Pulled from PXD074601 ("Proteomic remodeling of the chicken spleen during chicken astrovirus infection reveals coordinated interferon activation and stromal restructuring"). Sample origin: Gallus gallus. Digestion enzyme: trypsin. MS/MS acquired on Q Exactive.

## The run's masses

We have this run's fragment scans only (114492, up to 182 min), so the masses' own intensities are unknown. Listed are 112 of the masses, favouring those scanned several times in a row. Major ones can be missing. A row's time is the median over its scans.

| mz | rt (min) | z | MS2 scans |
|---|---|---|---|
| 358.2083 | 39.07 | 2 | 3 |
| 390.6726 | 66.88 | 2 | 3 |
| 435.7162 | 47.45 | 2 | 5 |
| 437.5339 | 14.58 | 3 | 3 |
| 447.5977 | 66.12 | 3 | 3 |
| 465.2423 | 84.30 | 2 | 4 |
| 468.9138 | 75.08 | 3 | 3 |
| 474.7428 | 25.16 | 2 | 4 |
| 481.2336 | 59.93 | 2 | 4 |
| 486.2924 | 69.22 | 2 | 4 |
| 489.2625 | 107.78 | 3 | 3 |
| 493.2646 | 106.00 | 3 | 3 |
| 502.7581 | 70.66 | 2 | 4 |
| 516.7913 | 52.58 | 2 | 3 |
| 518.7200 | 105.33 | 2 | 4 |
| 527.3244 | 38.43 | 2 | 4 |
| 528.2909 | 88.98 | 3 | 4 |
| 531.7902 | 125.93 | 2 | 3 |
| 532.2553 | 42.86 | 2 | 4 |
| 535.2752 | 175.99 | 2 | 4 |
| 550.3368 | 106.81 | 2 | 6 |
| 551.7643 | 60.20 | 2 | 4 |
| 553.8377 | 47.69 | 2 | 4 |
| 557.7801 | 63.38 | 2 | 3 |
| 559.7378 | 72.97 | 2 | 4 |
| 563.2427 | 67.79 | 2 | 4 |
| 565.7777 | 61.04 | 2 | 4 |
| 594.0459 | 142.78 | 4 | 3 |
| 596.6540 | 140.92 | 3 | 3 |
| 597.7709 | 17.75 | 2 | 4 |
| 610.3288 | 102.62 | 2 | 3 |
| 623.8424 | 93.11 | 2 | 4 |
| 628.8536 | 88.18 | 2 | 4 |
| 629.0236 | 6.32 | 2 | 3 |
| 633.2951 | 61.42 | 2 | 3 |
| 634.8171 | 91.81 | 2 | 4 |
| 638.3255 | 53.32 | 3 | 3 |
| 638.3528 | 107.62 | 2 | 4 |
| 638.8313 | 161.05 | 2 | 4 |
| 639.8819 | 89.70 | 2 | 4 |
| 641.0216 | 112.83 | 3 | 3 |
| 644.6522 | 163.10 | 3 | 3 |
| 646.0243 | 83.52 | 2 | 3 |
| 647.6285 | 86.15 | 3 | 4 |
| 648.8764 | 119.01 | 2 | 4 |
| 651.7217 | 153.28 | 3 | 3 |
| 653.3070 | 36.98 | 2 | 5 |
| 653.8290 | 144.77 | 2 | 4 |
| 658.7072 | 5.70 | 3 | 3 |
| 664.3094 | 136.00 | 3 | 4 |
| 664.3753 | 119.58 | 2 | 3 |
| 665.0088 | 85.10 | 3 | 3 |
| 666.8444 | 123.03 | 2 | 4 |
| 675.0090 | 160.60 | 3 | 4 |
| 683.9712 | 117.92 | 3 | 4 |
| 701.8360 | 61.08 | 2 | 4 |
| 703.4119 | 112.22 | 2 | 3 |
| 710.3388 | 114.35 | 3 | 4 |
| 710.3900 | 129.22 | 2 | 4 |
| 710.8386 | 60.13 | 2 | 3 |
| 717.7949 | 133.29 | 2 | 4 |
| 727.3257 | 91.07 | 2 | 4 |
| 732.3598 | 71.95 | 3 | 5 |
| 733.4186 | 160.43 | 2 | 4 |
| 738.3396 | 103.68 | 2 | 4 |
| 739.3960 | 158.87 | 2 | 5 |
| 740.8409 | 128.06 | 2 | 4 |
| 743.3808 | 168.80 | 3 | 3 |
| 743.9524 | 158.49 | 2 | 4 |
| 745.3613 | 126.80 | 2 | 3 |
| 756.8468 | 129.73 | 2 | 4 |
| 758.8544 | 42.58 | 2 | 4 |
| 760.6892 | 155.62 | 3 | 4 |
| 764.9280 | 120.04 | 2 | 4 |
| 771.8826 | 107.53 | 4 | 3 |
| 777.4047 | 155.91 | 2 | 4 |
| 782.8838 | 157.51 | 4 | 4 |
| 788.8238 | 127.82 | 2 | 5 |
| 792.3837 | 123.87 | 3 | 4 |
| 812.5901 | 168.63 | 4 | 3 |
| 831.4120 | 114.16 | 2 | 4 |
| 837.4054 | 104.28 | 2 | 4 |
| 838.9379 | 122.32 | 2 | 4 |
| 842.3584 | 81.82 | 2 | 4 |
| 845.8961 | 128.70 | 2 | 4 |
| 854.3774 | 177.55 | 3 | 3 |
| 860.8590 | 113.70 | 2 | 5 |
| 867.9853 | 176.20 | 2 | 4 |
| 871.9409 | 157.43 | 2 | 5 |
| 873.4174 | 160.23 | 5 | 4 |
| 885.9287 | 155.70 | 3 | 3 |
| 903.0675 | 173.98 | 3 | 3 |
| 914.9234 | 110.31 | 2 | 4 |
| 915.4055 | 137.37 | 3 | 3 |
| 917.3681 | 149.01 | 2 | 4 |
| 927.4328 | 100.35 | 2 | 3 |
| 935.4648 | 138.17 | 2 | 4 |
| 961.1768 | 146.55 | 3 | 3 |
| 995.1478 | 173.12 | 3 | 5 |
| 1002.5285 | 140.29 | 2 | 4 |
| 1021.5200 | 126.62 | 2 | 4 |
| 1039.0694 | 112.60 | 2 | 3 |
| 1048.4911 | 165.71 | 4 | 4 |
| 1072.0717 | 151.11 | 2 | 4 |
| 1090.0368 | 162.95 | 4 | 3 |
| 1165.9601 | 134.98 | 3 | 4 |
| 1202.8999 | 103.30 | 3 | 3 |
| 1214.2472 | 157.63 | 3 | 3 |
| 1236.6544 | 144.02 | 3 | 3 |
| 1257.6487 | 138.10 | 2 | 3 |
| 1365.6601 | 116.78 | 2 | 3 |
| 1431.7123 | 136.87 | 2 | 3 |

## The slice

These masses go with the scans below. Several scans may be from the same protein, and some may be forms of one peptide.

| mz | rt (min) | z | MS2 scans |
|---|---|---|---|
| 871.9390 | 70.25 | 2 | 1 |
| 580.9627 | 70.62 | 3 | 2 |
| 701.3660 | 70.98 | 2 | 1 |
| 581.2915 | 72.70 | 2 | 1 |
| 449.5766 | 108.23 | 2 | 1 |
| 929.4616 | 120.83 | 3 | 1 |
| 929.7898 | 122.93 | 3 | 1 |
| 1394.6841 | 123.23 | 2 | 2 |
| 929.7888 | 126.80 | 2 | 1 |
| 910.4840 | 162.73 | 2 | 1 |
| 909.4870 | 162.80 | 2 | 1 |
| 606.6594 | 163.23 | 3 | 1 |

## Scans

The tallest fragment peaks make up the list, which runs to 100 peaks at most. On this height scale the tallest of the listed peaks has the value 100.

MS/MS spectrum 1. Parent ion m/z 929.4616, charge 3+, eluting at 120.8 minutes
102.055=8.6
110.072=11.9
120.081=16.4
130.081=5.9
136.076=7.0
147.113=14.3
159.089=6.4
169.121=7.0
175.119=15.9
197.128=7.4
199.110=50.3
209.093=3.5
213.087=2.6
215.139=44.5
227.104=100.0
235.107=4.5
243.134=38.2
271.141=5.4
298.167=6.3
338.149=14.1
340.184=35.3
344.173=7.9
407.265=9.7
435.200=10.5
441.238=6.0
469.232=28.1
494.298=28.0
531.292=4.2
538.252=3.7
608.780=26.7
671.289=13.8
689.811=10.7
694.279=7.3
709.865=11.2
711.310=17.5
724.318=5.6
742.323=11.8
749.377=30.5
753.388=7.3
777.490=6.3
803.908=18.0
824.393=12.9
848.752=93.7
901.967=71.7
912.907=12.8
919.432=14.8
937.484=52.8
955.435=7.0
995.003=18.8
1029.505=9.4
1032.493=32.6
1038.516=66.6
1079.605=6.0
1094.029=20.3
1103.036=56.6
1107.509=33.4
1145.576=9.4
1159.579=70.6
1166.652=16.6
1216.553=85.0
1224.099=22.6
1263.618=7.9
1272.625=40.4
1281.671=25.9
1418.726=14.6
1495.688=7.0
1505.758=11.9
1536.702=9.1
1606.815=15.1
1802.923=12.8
Call: IEPELESDAPVTSHDSSTNGLISFIK, 99%
From: Glucose-6-phosphate isomerase (GPI, A0A8V0XXA9)
Interpreted peaks: 147.113 y1 +K | 407.265 y3 +FI | 494.298 y4 +S | 777.490 y7 +GLI | 1079.605 y10 +STN | 1166.652 y11 +S | 1281.671 y12 +D | 1418.726 y13 +H | 709.865 y13^2+ | 1505.758 y14 +S | 753.388 y14^2+ | 1606.815 y15 +T | 803.908 y15^2+ | 1802.923 y17 +PV | 901.967 y17^2+ | 937.484 y18^2+ +A | 995.003 y19^2+ +D | 1038.516 y20^2+ +S | 1103.036 y21^2+ +E | 1159.579 y22^2+ +L | 1224.099 y23^2+ +E | 1272.625 y24^2+ +P | 848.752 y24^3+ | 243.134 b2 +IE | 340.184 b3 +P | 469.232 b4 +E | 1029.505 y20-H2O^2+ | 1094.029 y21-H2O^2+ | 1263.618 b12-H2O | 215.139 a2 | 197.128 int(PV) | 199.110 int(EP-CO) | 209.093 int(EP-H2O) | 227.104 int(EP) | 235.107 int(SF) | 671.289 int(PELESD) | 102.055 imm E | 110.072 imm H | 120.081 imm F
Probably co-isolated: YRDFEIPADMTGVWR/2 at m/z 928.45, with 175.119 y1 | 435.200 b3 | 711.310 b5 | 749.377 y6 | 824.393 b6 | 1032.493 y9 | 1107.509 b9 | 1145.576 y10 | 1495.688 b13

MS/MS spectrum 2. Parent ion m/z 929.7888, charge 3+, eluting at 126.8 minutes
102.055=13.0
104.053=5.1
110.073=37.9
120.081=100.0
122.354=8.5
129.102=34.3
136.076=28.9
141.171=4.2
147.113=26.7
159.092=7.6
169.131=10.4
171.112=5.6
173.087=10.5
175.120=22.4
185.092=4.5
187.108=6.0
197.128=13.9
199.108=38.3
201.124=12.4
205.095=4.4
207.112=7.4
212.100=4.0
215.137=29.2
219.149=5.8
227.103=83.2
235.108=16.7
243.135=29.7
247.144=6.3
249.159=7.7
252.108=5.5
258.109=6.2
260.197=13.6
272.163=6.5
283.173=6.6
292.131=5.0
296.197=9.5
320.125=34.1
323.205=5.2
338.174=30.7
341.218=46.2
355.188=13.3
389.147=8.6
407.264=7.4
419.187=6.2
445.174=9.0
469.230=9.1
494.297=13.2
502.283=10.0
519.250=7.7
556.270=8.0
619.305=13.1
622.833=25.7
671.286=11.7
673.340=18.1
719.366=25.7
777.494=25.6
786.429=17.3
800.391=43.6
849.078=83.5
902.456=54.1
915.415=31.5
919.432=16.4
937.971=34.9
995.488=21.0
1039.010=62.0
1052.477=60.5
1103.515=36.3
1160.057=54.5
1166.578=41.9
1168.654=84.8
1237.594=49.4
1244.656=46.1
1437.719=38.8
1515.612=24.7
Compared with scan 1, this peptide measures about 0.98 Da heavier. Shared peaks include that scan's b2, b4, y1, y3, y4 and y7. Moved by the same mass, divided by the ion's charge: that scan's y17^2+ to 902.456, y18^2+ to 937.971, y19^2+ to 995.488, y20^2+ to 1039.010, y21^2+ to 1103.515.
Call: IEPELESDAPVTSHDSSTN(+0.98)GLISFIK, 75%; alternatively none of these, 25%
From: Glucose-6-phosphate isomerase (GPI, A0A8V0XXA9), if the peptide is right
Interpreted peaks: 147.113 y1 +K | 260.197 y2 +I | 407.264 y3 +F | 494.297 y4 +S | 777.494 y7 +GLI | 902.456 y17^2+ | 937.971 y18^2+ +A | 995.488 y19^2+ +D | 1039.010 y20^2+ +S | 1103.515 y21^2+ +E | 1160.057 y22^2+ +L | 849.078 y24^3+ +PE | 243.135 b2 +IE | 469.230 b4 +PE | 129.102 y1-H2O | 215.137 a2 | 671.286 int(PELESD) | 102.055 imm E | 110.073 imm H | 120.081 imm F

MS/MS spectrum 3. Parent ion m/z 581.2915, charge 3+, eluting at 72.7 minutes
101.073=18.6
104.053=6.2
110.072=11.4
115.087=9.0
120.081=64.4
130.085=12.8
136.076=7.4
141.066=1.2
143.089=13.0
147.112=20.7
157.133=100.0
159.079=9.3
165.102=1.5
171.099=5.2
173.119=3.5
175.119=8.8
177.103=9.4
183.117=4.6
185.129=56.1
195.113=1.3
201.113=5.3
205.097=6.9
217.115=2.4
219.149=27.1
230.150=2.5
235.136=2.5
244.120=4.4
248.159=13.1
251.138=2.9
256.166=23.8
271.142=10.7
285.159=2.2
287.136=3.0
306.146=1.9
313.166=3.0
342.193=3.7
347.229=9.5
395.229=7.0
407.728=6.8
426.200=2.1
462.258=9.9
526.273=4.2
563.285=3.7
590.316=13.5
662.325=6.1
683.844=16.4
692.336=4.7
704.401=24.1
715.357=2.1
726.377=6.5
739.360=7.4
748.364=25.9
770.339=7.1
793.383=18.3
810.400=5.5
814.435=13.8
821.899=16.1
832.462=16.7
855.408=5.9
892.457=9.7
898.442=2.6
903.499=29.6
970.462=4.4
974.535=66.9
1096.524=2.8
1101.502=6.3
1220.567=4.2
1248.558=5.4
Call: VFEGNRPTN(+0.98)SIMFTK, 50%; alternatively VFEGN(+0.98)RPTNSIMFTK, 45%
The fragments leave the site open.
From: Glucose-6-phosphate isomerase (GPI, A0A8V0XXA9)
Interpreted peaks for the first candidate: 147.112 y1 +K | 248.159 y2 +T | 395.229 y3 +F | 526.273 y4 +M | 726.377 y6 +SI | 683.844 y12^2+ | 748.364 y13^2+ +E | 821.899 y14^2+ +F | 130.085 y1-NH3 | 230.150 y2-H2O | 739.360 y13-H2O^2+ | 219.149 a2 | 104.053 imm M | 120.081 imm F

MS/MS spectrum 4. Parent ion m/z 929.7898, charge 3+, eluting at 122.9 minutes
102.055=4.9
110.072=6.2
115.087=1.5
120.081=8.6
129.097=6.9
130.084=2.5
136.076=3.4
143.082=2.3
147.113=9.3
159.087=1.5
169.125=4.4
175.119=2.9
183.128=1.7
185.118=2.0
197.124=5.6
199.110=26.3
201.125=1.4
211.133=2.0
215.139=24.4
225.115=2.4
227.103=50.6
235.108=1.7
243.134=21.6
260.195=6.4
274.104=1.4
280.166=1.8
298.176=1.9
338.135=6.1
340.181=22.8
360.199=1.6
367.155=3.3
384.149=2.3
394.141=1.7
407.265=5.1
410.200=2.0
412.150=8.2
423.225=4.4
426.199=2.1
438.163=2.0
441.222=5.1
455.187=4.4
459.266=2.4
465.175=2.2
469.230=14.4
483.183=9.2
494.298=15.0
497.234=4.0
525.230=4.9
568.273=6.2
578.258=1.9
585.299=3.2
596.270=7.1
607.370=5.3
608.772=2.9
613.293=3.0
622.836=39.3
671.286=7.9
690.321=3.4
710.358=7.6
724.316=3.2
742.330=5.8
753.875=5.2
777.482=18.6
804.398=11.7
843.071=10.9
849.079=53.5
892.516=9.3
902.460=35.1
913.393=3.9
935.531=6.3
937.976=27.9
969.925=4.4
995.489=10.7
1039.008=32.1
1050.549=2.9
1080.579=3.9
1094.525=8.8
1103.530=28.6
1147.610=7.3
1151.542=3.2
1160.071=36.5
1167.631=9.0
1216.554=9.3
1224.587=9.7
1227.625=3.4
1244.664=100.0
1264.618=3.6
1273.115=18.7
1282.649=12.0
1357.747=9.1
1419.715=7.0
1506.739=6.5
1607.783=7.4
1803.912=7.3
Against scan 1, the neutral mass is about 0.98 Da heavier. The peaks in common include that scan's b2, b3, b4, y1, y3, y4 and y7. Moved by the same mass, divided by the ion's charge: scan 1's y10 to 1080.579, y11 to 1167.631, y12 to 1282.649, y13 to 1419.715, y13^2+ to 710.358.
Call: IEPELESDAPVTSHDSSTN(+0.98)GLISFIK, 99%
From: Glucose-6-phosphate isomerase (GPI, A0A8V0XXA9)
Interpreted peaks: 147.113 y1 +K | 260.195 y2 +I | 407.265 y3 +F | 494.298 y4 +S | 777.482 y7 +GLI | 892.516 y8 +N(+0.98) | 1080.579 y10 +ST | 1167.631 y11 +S | 1282.649 y12 +D | 1419.715 y13 +H | 710.358 y13^2+ | 1506.739 y14 +S | 753.875 y14^2+ | 1607.783 y15 +T | 804.398 y15^2+ | 1803.912 y17 +PV | 902.460 y17^2+ | 937.976 y18^2+ +A | 995.489 y19^2+ +D | 1039.008 y20^2+ +S | 1103.530 y21^2+ +E | 1160.071 y22^2+ +L | 1224.587 y23^2+ +E | 1273.115 y24^2+ +P | 849.079 y24^3+ | 243.134 b2 +IE | 340.181 b3 +P | 469.230 b4 +E | 130.084 y1-NH3 | 1094.525 y21-H2O^2+ | 1151.542 y22-NH3^2+ | 215.139 a2 | 199.110 int(EP-CO) | 201.125 int(VT) | 227.103 int(EP) | 235.108 int(SF) | 274.104 int(SDA) | 280.166 int(PVT-H2O) | 298.176 int(PVT) | 671.286 int(PELESD) | 102.055 imm E | 110.072 imm H | 120.081 imm F

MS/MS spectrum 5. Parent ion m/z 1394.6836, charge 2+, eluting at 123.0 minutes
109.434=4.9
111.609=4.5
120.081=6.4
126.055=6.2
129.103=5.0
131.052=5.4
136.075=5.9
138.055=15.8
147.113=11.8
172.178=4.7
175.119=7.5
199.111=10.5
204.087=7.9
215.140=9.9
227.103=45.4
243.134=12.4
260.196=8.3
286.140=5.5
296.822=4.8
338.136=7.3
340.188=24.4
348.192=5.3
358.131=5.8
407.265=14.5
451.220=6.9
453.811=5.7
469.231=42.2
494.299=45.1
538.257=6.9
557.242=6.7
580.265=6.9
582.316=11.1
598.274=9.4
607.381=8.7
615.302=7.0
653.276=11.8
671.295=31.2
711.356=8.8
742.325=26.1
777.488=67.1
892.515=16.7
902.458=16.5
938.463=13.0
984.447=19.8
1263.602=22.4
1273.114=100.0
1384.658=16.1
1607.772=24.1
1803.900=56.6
Call: IEPELESDAPVTSHDSSTN(+0.98)GLISFIK isolated at M+1, 90%
From: Glucose-6-phosphate isomerase (GPI, A0A8V0XXA9)
Interpreted peaks: 147.113 y1 +K | 260.196 y2 +I | 407.265 y3 +F | 494.299 y4 +S | 607.381 y5 +I | 777.488 y7 +GL | 892.515 y8 +N(+0.98) | 1607.772 y15 | 1803.900 y17 +PV | 902.458 y17^2+ | 1273.114 y24^2+ | 243.134 b2 +IE | 340.188 b3 +P | 469.231 b4 +E | 582.316 b5 +L | 711.356 b6 +E | 984.447 b9 +SDA | 129.103 y1-H2O | 451.220 b4-H2O | 1263.602 b12-H2O | 215.140 a2 | 227.103 int(EP) | 286.140 int(N(+0.98)GL) | 348.192 int(ISF) | 120.081 imm F

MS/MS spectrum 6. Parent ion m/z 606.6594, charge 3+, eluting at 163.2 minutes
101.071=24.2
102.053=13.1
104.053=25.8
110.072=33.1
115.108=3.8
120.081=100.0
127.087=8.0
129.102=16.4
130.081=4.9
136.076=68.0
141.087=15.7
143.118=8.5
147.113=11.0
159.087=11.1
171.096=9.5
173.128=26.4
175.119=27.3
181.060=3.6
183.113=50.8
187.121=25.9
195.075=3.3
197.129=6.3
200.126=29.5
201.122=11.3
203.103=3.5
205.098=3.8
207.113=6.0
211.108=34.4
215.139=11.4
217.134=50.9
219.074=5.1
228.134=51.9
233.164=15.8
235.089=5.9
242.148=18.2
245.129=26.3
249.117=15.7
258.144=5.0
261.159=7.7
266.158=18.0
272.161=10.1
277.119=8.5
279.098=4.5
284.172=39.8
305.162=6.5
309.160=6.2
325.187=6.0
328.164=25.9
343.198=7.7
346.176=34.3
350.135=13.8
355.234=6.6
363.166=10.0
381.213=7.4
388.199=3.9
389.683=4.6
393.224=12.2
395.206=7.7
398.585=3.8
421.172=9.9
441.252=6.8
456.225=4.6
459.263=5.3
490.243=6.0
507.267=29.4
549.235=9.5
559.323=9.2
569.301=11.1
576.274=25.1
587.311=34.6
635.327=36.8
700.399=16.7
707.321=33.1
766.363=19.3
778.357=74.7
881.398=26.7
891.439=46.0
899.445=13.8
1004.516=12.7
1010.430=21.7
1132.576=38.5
Call: LNPFTLGAIIAMYEHK, 99%
From: Glucose-6-phosphate isomerase (GPI, A0A8V0XXA9)
Interpreted peaks: 147.113 y1 +K | 284.172 y2 +H | 207.113 y3^2+ +E | 576.274 y4 +Y | 707.321 y5 +M | 778.357 y6 +A | 389.683 y6^2+ | 891.439 y7 +I | 1004.516 y8 +I | 1132.576 y10 +GA | 228.134 b2 +LN | 325.187 b3 +P | 129.102 y1-H2O | 395.206 y3-H2O | 211.108 b2-NH3 | 197.129 int(TL-H2O) | 215.139 int(TL) | 217.134 int(PF-CO) | 242.148 int(LGA) | 245.129 int(PF) | 272.161 int(TLG) | 328.164 int(PFT-H2O) | 343.198 int(TLGA) | 346.176 int(PFT) | 355.234 int(LGAI) | 459.263 int(PFTL) | 104.053 imm M | 110.072 imm H | 120.081 imm F | 136.076 imm Y

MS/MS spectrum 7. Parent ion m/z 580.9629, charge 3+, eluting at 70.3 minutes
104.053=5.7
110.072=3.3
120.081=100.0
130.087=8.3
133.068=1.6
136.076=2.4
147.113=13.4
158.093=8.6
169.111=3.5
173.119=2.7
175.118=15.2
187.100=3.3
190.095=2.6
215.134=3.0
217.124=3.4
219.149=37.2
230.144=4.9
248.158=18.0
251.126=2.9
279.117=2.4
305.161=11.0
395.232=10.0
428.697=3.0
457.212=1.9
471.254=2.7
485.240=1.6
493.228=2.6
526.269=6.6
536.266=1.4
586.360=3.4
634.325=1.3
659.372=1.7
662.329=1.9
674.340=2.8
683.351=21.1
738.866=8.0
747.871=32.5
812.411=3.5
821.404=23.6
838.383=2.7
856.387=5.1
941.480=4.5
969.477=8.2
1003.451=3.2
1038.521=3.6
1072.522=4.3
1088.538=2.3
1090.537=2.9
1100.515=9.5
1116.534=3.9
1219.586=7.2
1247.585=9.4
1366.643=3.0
Call: VFEGNRPTNSIMFTK, 99%
From: Glucose-6-phosphate isomerase (GPI, A0A8V0XXA9)
Interpreted peaks: 147.113 y1 +K | 248.158 y2 +T | 395.232 y3 +F | 526.269 y4 +M | 941.480 y8 | 1038.521 y9 +P | 683.351 y12^2+ +GNR | 747.871 y13^2+ +E | 821.404 y14^2+ +F | 130.087 y1-NH3 | 674.340 y12-H2O^2+ | 738.866 y13-H2O^2+ | 812.411 y14-H2O^2+ | 219.149 a2 | 279.117 int(MF) | 457.212 int(EGNR) | 104.053 imm M | 120.081 imm F

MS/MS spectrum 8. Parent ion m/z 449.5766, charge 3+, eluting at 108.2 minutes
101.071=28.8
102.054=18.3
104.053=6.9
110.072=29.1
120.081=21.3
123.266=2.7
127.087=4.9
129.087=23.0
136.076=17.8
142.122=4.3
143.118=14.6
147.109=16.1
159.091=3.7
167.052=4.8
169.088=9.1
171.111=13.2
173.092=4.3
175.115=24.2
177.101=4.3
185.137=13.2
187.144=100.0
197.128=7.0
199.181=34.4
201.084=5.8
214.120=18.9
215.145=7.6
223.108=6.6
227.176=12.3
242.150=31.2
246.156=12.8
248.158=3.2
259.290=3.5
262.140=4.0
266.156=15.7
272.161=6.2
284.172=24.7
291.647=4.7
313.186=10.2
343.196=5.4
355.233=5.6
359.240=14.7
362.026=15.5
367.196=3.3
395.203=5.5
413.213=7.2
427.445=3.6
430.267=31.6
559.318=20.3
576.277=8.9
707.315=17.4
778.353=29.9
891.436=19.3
Against scan 6, this peptide measures about 471.25 Da lighter. The peaks in common include that scan's y2, y4, y5, y6 and y7.
Call: TLGAIIAMYEHK, 99%
From: Glucose-6-phosphate isomerase (GPI, A0A8V0XXA9)
Interpreted peaks: 284.172 y2 +HK | 413.213 y3 +E | 576.277 y4 +Y | 707.315 y5 +M | 778.353 y6 +A | 891.436 y7 +I | 272.161 b3 +TLG | 343.196 b4 +A | 395.203 y3-H2O | 197.128 b2-H2O | 187.144 a2 | 242.150 int(LGA) | 355.233 int(LGAI) | 102.054 imm E | 104.053 imm M | 110.072 imm H | 136.076 imm Y

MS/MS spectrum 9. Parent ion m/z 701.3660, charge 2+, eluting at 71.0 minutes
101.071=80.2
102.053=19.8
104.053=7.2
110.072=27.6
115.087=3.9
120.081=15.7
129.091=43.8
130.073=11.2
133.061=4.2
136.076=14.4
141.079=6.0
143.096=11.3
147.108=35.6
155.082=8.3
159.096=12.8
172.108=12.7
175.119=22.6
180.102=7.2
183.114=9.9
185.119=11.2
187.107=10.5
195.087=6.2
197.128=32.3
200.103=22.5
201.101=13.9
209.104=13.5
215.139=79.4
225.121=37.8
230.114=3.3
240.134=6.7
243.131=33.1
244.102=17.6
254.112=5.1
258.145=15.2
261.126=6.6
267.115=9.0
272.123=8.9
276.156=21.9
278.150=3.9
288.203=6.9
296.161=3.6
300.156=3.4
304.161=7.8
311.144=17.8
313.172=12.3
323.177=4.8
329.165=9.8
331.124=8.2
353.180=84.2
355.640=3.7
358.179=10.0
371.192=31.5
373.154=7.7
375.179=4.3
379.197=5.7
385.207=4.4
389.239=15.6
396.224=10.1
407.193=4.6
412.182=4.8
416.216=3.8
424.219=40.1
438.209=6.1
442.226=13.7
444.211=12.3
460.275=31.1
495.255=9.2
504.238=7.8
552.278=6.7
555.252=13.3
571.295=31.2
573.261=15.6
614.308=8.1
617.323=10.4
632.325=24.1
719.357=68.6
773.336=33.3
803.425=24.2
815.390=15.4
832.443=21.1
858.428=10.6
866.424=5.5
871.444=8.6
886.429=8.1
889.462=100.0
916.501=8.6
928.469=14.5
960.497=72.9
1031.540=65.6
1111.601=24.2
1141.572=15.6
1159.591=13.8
Call: ELQAAGLSGDALEK, 99%
From: Glucose-6-phosphate isomerase (GPI, A0A8V0XXA9)
Interpreted peaks: 276.156 y2 +EK | 389.239 y3 +L | 460.275 y4 +A | 632.325 y6 +GD | 719.357 y7 +S | 832.443 y8 +L | 889.462 y9 +G | 960.497 y10 +A | 1031.540 y11 +A | 1159.591 y12 +Q | 243.131 b2 +EL | 371.192 b3 +Q | 442.226 b4 +A | 258.145 y2-H2O | 614.308 y6-H2O | 871.444 y9-H2O | 1141.572 y12-H2O | 571.295 y12-H2O^2+ | 225.121 b2-H2O | 353.180 b3-H2O | 424.219 b4-H2O | 495.255 b5-H2O | 552.278 b6-H2O | 102.053 a1 | 215.139 a2 | 172.108 int(QA-CO) | 200.103 int(QA) | 300.156 int(DAL) | 331.124 int(SGDA) | 101.071 imm Q

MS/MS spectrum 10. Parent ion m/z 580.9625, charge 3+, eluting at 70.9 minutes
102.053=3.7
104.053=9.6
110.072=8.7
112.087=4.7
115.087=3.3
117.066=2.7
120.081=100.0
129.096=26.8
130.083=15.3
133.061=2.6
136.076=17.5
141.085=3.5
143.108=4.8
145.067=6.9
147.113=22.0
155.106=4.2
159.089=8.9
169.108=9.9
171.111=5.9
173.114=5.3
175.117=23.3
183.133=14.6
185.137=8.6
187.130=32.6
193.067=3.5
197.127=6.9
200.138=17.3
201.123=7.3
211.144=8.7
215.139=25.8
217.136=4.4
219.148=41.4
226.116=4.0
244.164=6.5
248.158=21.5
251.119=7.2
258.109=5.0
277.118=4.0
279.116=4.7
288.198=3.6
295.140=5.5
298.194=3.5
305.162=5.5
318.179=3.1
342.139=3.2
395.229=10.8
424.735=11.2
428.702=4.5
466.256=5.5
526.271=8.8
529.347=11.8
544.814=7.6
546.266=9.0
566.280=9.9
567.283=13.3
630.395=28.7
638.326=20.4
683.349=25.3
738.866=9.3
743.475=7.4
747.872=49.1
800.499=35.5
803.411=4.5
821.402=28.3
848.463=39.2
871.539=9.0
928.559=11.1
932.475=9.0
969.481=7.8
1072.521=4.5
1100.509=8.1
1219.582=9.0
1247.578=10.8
Same precursor as scan 7. The peaks in common include that scan's y1, y2, y3, y4, y12^2+, y13^2+ and y14^2+.
Call: VFEGNRPTNSIMFTK, 99%
From: Glucose-6-phosphate isomerase (GPI, A0A8V0XXA9)
Interpreted peaks: 147.113 y1 +K | 248.158 y2 +T | 395.229 y3 +F | 526.271 y4 +M | 683.349 y12^2+ | 747.872 y13^2+ +E | 821.402 y14^2+ +F | 738.866 y13-H2O^2+ | 219.148 a2 | 104.053 imm M | 112.087 imm R-NH3 | 120.081 imm F

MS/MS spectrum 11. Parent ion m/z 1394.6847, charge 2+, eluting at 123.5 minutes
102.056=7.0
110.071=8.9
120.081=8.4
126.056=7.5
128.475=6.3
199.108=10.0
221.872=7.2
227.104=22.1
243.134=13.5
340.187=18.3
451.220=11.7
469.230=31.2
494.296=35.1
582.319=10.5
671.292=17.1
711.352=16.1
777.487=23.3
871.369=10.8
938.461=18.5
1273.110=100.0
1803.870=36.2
Call: IEPELESDAPVTSHDSSTN(+0.98)GLISFIK isolated at M+1, 90%
From: Glucose-6-phosphate isomerase (GPI, A0A8V0XXA9)
Interpreted peaks: 494.296 y4 | 777.487 y7 +GLI | 1273.110 y24^2+ | 243.134 b2 +IE | 340.187 b3 +P | 469.230 b4 +E | 582.319 b5 +L | 711.352 b6 +E | 451.220 b4-H2O | 199.108 int(EP-CO) | 227.104 int(EP) | 671.292 int(PELESD) | 102.056 imm E | 110.071 imm H | 120.081 imm F

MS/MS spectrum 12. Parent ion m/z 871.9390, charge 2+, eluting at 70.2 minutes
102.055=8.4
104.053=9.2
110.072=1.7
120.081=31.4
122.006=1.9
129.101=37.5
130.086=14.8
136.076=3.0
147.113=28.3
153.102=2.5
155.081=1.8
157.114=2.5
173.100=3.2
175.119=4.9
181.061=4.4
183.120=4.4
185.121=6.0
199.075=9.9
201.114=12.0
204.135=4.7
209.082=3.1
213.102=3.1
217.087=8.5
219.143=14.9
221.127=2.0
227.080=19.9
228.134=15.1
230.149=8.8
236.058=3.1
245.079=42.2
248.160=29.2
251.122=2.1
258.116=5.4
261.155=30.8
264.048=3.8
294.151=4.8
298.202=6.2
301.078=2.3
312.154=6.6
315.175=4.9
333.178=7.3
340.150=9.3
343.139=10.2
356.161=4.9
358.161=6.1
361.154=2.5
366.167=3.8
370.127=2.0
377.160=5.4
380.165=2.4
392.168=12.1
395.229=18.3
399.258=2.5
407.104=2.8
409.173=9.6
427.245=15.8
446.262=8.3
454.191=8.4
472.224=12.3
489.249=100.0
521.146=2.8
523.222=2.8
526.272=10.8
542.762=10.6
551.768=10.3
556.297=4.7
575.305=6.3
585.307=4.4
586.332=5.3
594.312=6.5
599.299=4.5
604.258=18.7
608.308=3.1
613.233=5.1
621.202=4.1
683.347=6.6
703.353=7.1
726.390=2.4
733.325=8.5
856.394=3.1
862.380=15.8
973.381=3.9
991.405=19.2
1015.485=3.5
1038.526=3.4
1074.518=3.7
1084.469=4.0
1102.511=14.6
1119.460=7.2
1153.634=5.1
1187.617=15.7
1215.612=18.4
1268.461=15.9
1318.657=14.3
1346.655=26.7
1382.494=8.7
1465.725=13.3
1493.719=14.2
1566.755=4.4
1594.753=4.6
Call: VFEGNRPTNSIMFTK isolated at M+2, 99%
From: Glucose-6-phosphate isomerase (GPI, A0A8V0XXA9)
Interpreted peaks: 147.113 y1 +K | 248.160 y2 +T | 395.229 y3 +F | 526.272 y4 +M | 726.390 y6 +SI | 1038.526 y9 +PTN | 683.347 y12^2+ +GNR | 703.353 b6 | 1015.485 b9 +PTN | 1102.511 b10 +S | 551.768 b10^2+ | 1215.612 b11 +I | 608.308 b11^2+ | 1346.655 b12 +M | 1493.719 b13 +F | 1594.753 b14 +T | 129.101 y1-H2O | 130.086 y1-NH3 | 230.149 y2-H2O | 542.762 b10-H2O^2+ | 599.299 b11-H2O^2+ | 1187.617 a11 | 1318.657 a12 | 1465.725 a13 | 380.165 int(MFT) | 102.055 imm E | 104.053 imm M | 120.081 imm F

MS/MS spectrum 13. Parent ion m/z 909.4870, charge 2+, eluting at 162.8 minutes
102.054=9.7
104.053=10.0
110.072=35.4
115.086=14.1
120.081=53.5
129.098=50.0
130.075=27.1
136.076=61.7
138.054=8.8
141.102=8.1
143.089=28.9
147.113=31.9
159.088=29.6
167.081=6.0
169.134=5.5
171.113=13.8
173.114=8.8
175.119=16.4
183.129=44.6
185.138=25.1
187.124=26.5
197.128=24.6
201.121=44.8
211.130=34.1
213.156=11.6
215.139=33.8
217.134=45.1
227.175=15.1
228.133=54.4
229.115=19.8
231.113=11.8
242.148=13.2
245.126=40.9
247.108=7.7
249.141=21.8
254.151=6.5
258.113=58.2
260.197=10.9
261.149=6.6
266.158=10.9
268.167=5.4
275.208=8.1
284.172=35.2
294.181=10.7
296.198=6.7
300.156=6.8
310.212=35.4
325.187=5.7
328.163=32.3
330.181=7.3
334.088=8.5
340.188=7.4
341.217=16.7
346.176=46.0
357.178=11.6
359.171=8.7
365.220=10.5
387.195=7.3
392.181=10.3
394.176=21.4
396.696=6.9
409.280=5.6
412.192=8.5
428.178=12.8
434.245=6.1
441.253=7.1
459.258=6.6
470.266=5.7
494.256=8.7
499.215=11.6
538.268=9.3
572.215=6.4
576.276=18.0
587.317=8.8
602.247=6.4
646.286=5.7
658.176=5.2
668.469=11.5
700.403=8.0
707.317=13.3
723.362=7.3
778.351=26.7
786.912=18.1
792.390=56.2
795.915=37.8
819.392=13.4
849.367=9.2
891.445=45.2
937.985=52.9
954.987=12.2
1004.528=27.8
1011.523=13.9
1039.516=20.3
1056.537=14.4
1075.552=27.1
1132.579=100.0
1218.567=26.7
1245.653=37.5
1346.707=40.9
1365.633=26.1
The same neutral mass as scan 6, in a different charge state and at about the same time. The peaks in common include scan 6's y1, y2, y4, y5, y6, y7, y8 and y10.
Call: LNPFTLGAIIAMYEHK, 99%
From: Glucose-6-phosphate isomerase (GPI, A0A8V0XXA9)
Interpreted peaks: 147.113 y1 +K | 284.172 y2 +H | 576.276 y4 +YE | 707.317 y5 +M | 778.351 y6 +A | 891.445 y7 +I | 1004.528 y8 +I | 1075.552 y9 +A | 1132.579 y10 +G | 1245.653 y11 +L | 1346.707 y12 +T | 795.915 y14^2+ +PF | 228.133 b2 +LN | 325.187 b3 +P | 266.158 y2-H2O | 494.256 y8-NH3^2+ | 786.912 y14-H2O^2+ | 242.148 int(LGA) | 328.163 int(PFT-H2O) | 346.176 int(PFT) | 359.171 int(NPF) | 459.258 int(PFTL) | 587.317 int(PFTLGA) | 102.054 imm E | 104.053 imm M | 110.072 imm H | 120.081 imm F | 136.076 imm Y

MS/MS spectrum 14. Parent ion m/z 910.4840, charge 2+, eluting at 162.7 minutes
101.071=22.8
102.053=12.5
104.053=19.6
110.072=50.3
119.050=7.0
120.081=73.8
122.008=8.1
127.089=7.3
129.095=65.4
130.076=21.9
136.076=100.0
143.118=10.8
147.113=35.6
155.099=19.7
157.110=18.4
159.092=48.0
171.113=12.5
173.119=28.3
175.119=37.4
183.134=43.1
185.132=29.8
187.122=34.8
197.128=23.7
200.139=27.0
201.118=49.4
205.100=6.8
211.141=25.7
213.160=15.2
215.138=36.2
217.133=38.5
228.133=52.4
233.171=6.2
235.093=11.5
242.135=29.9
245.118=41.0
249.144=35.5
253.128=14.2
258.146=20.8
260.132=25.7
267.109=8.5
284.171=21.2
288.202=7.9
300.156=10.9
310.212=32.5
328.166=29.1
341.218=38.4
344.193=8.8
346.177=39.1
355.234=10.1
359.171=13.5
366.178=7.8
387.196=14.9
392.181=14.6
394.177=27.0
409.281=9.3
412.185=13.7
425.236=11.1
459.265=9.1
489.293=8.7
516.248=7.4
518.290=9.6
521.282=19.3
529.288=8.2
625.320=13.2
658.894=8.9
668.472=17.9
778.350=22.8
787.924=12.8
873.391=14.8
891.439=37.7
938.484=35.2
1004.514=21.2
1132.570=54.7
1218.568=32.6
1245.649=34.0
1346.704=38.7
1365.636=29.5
Call: LNPFTLGAIIAMYEHK isolated at M+2, 99%
From: Glucose-6-phosphate isomerase (GPI, A0A8V0XXA9)
Interpreted peaks: 147.113 y1 +K | 284.171 y2 +H | 778.350 y6 | 891.439 y7 +I | 1004.514 y8 +I | 1132.570 y10 +GA | 1245.649 y11 +L | 1346.704 y12 +T | 228.133 b2 +LN | 529.288 y9-H2O^2+ | 200.139 a2 | 355.234 int(LGAI) | 359.171 int(NPF) | 102.053 imm E | 104.053 imm M | 110.072 imm H | 120.081 imm F | 136.076 imm Y

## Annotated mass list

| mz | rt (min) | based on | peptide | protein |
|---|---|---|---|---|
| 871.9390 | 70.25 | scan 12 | VFEGNRPTNSIMFTK isolated at M+2 | GPI |
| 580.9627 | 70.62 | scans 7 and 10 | VFEGNRPTNSIMFTK | GPI |
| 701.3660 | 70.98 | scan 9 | ELQAAGLSGDALEK | GPI |
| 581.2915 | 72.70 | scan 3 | VFEGNRPTN(+0.98)SIMFTK (site uncertain) | GPI |
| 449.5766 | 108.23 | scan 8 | TLGAIIAMYEHK | GPI |
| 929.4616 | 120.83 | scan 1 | IEPELESDAPVTSHDSSTNGLISFIK | GPI |
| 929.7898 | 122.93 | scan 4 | IEPELESDAPVTSHDSSTN(+0.98)GLISFIK | GPI |
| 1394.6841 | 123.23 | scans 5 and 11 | IEPELESDAPVTSHDSSTN(+0.98)GLISFIK isolated at M+1 | GPI |
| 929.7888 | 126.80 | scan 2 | IEPELESDAPVTSHDSSTN(+0.98)GLISFIK (uncertain) | GPI, if the peptide is right |
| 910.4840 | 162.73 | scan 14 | LNPFTLGAIIAMYEHK isolated at M+2 | GPI |
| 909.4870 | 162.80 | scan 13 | LNPFTLGAIIAMYEHK | GPI |
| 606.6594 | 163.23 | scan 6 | LNPFTLGAIIAMYEHK | GPI |

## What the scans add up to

- Scans 1, 3, 4, 5, 6, 7, 8, 9, 10, 11, 12, 13 and 14: 5 peptides of Glucose-6-phosphate isomerase (GPI, A0A8V0XXA9). These scans cover residues 450-463, 469-499 and 527-552 of its 556 residues. Scan 2 may belong here too.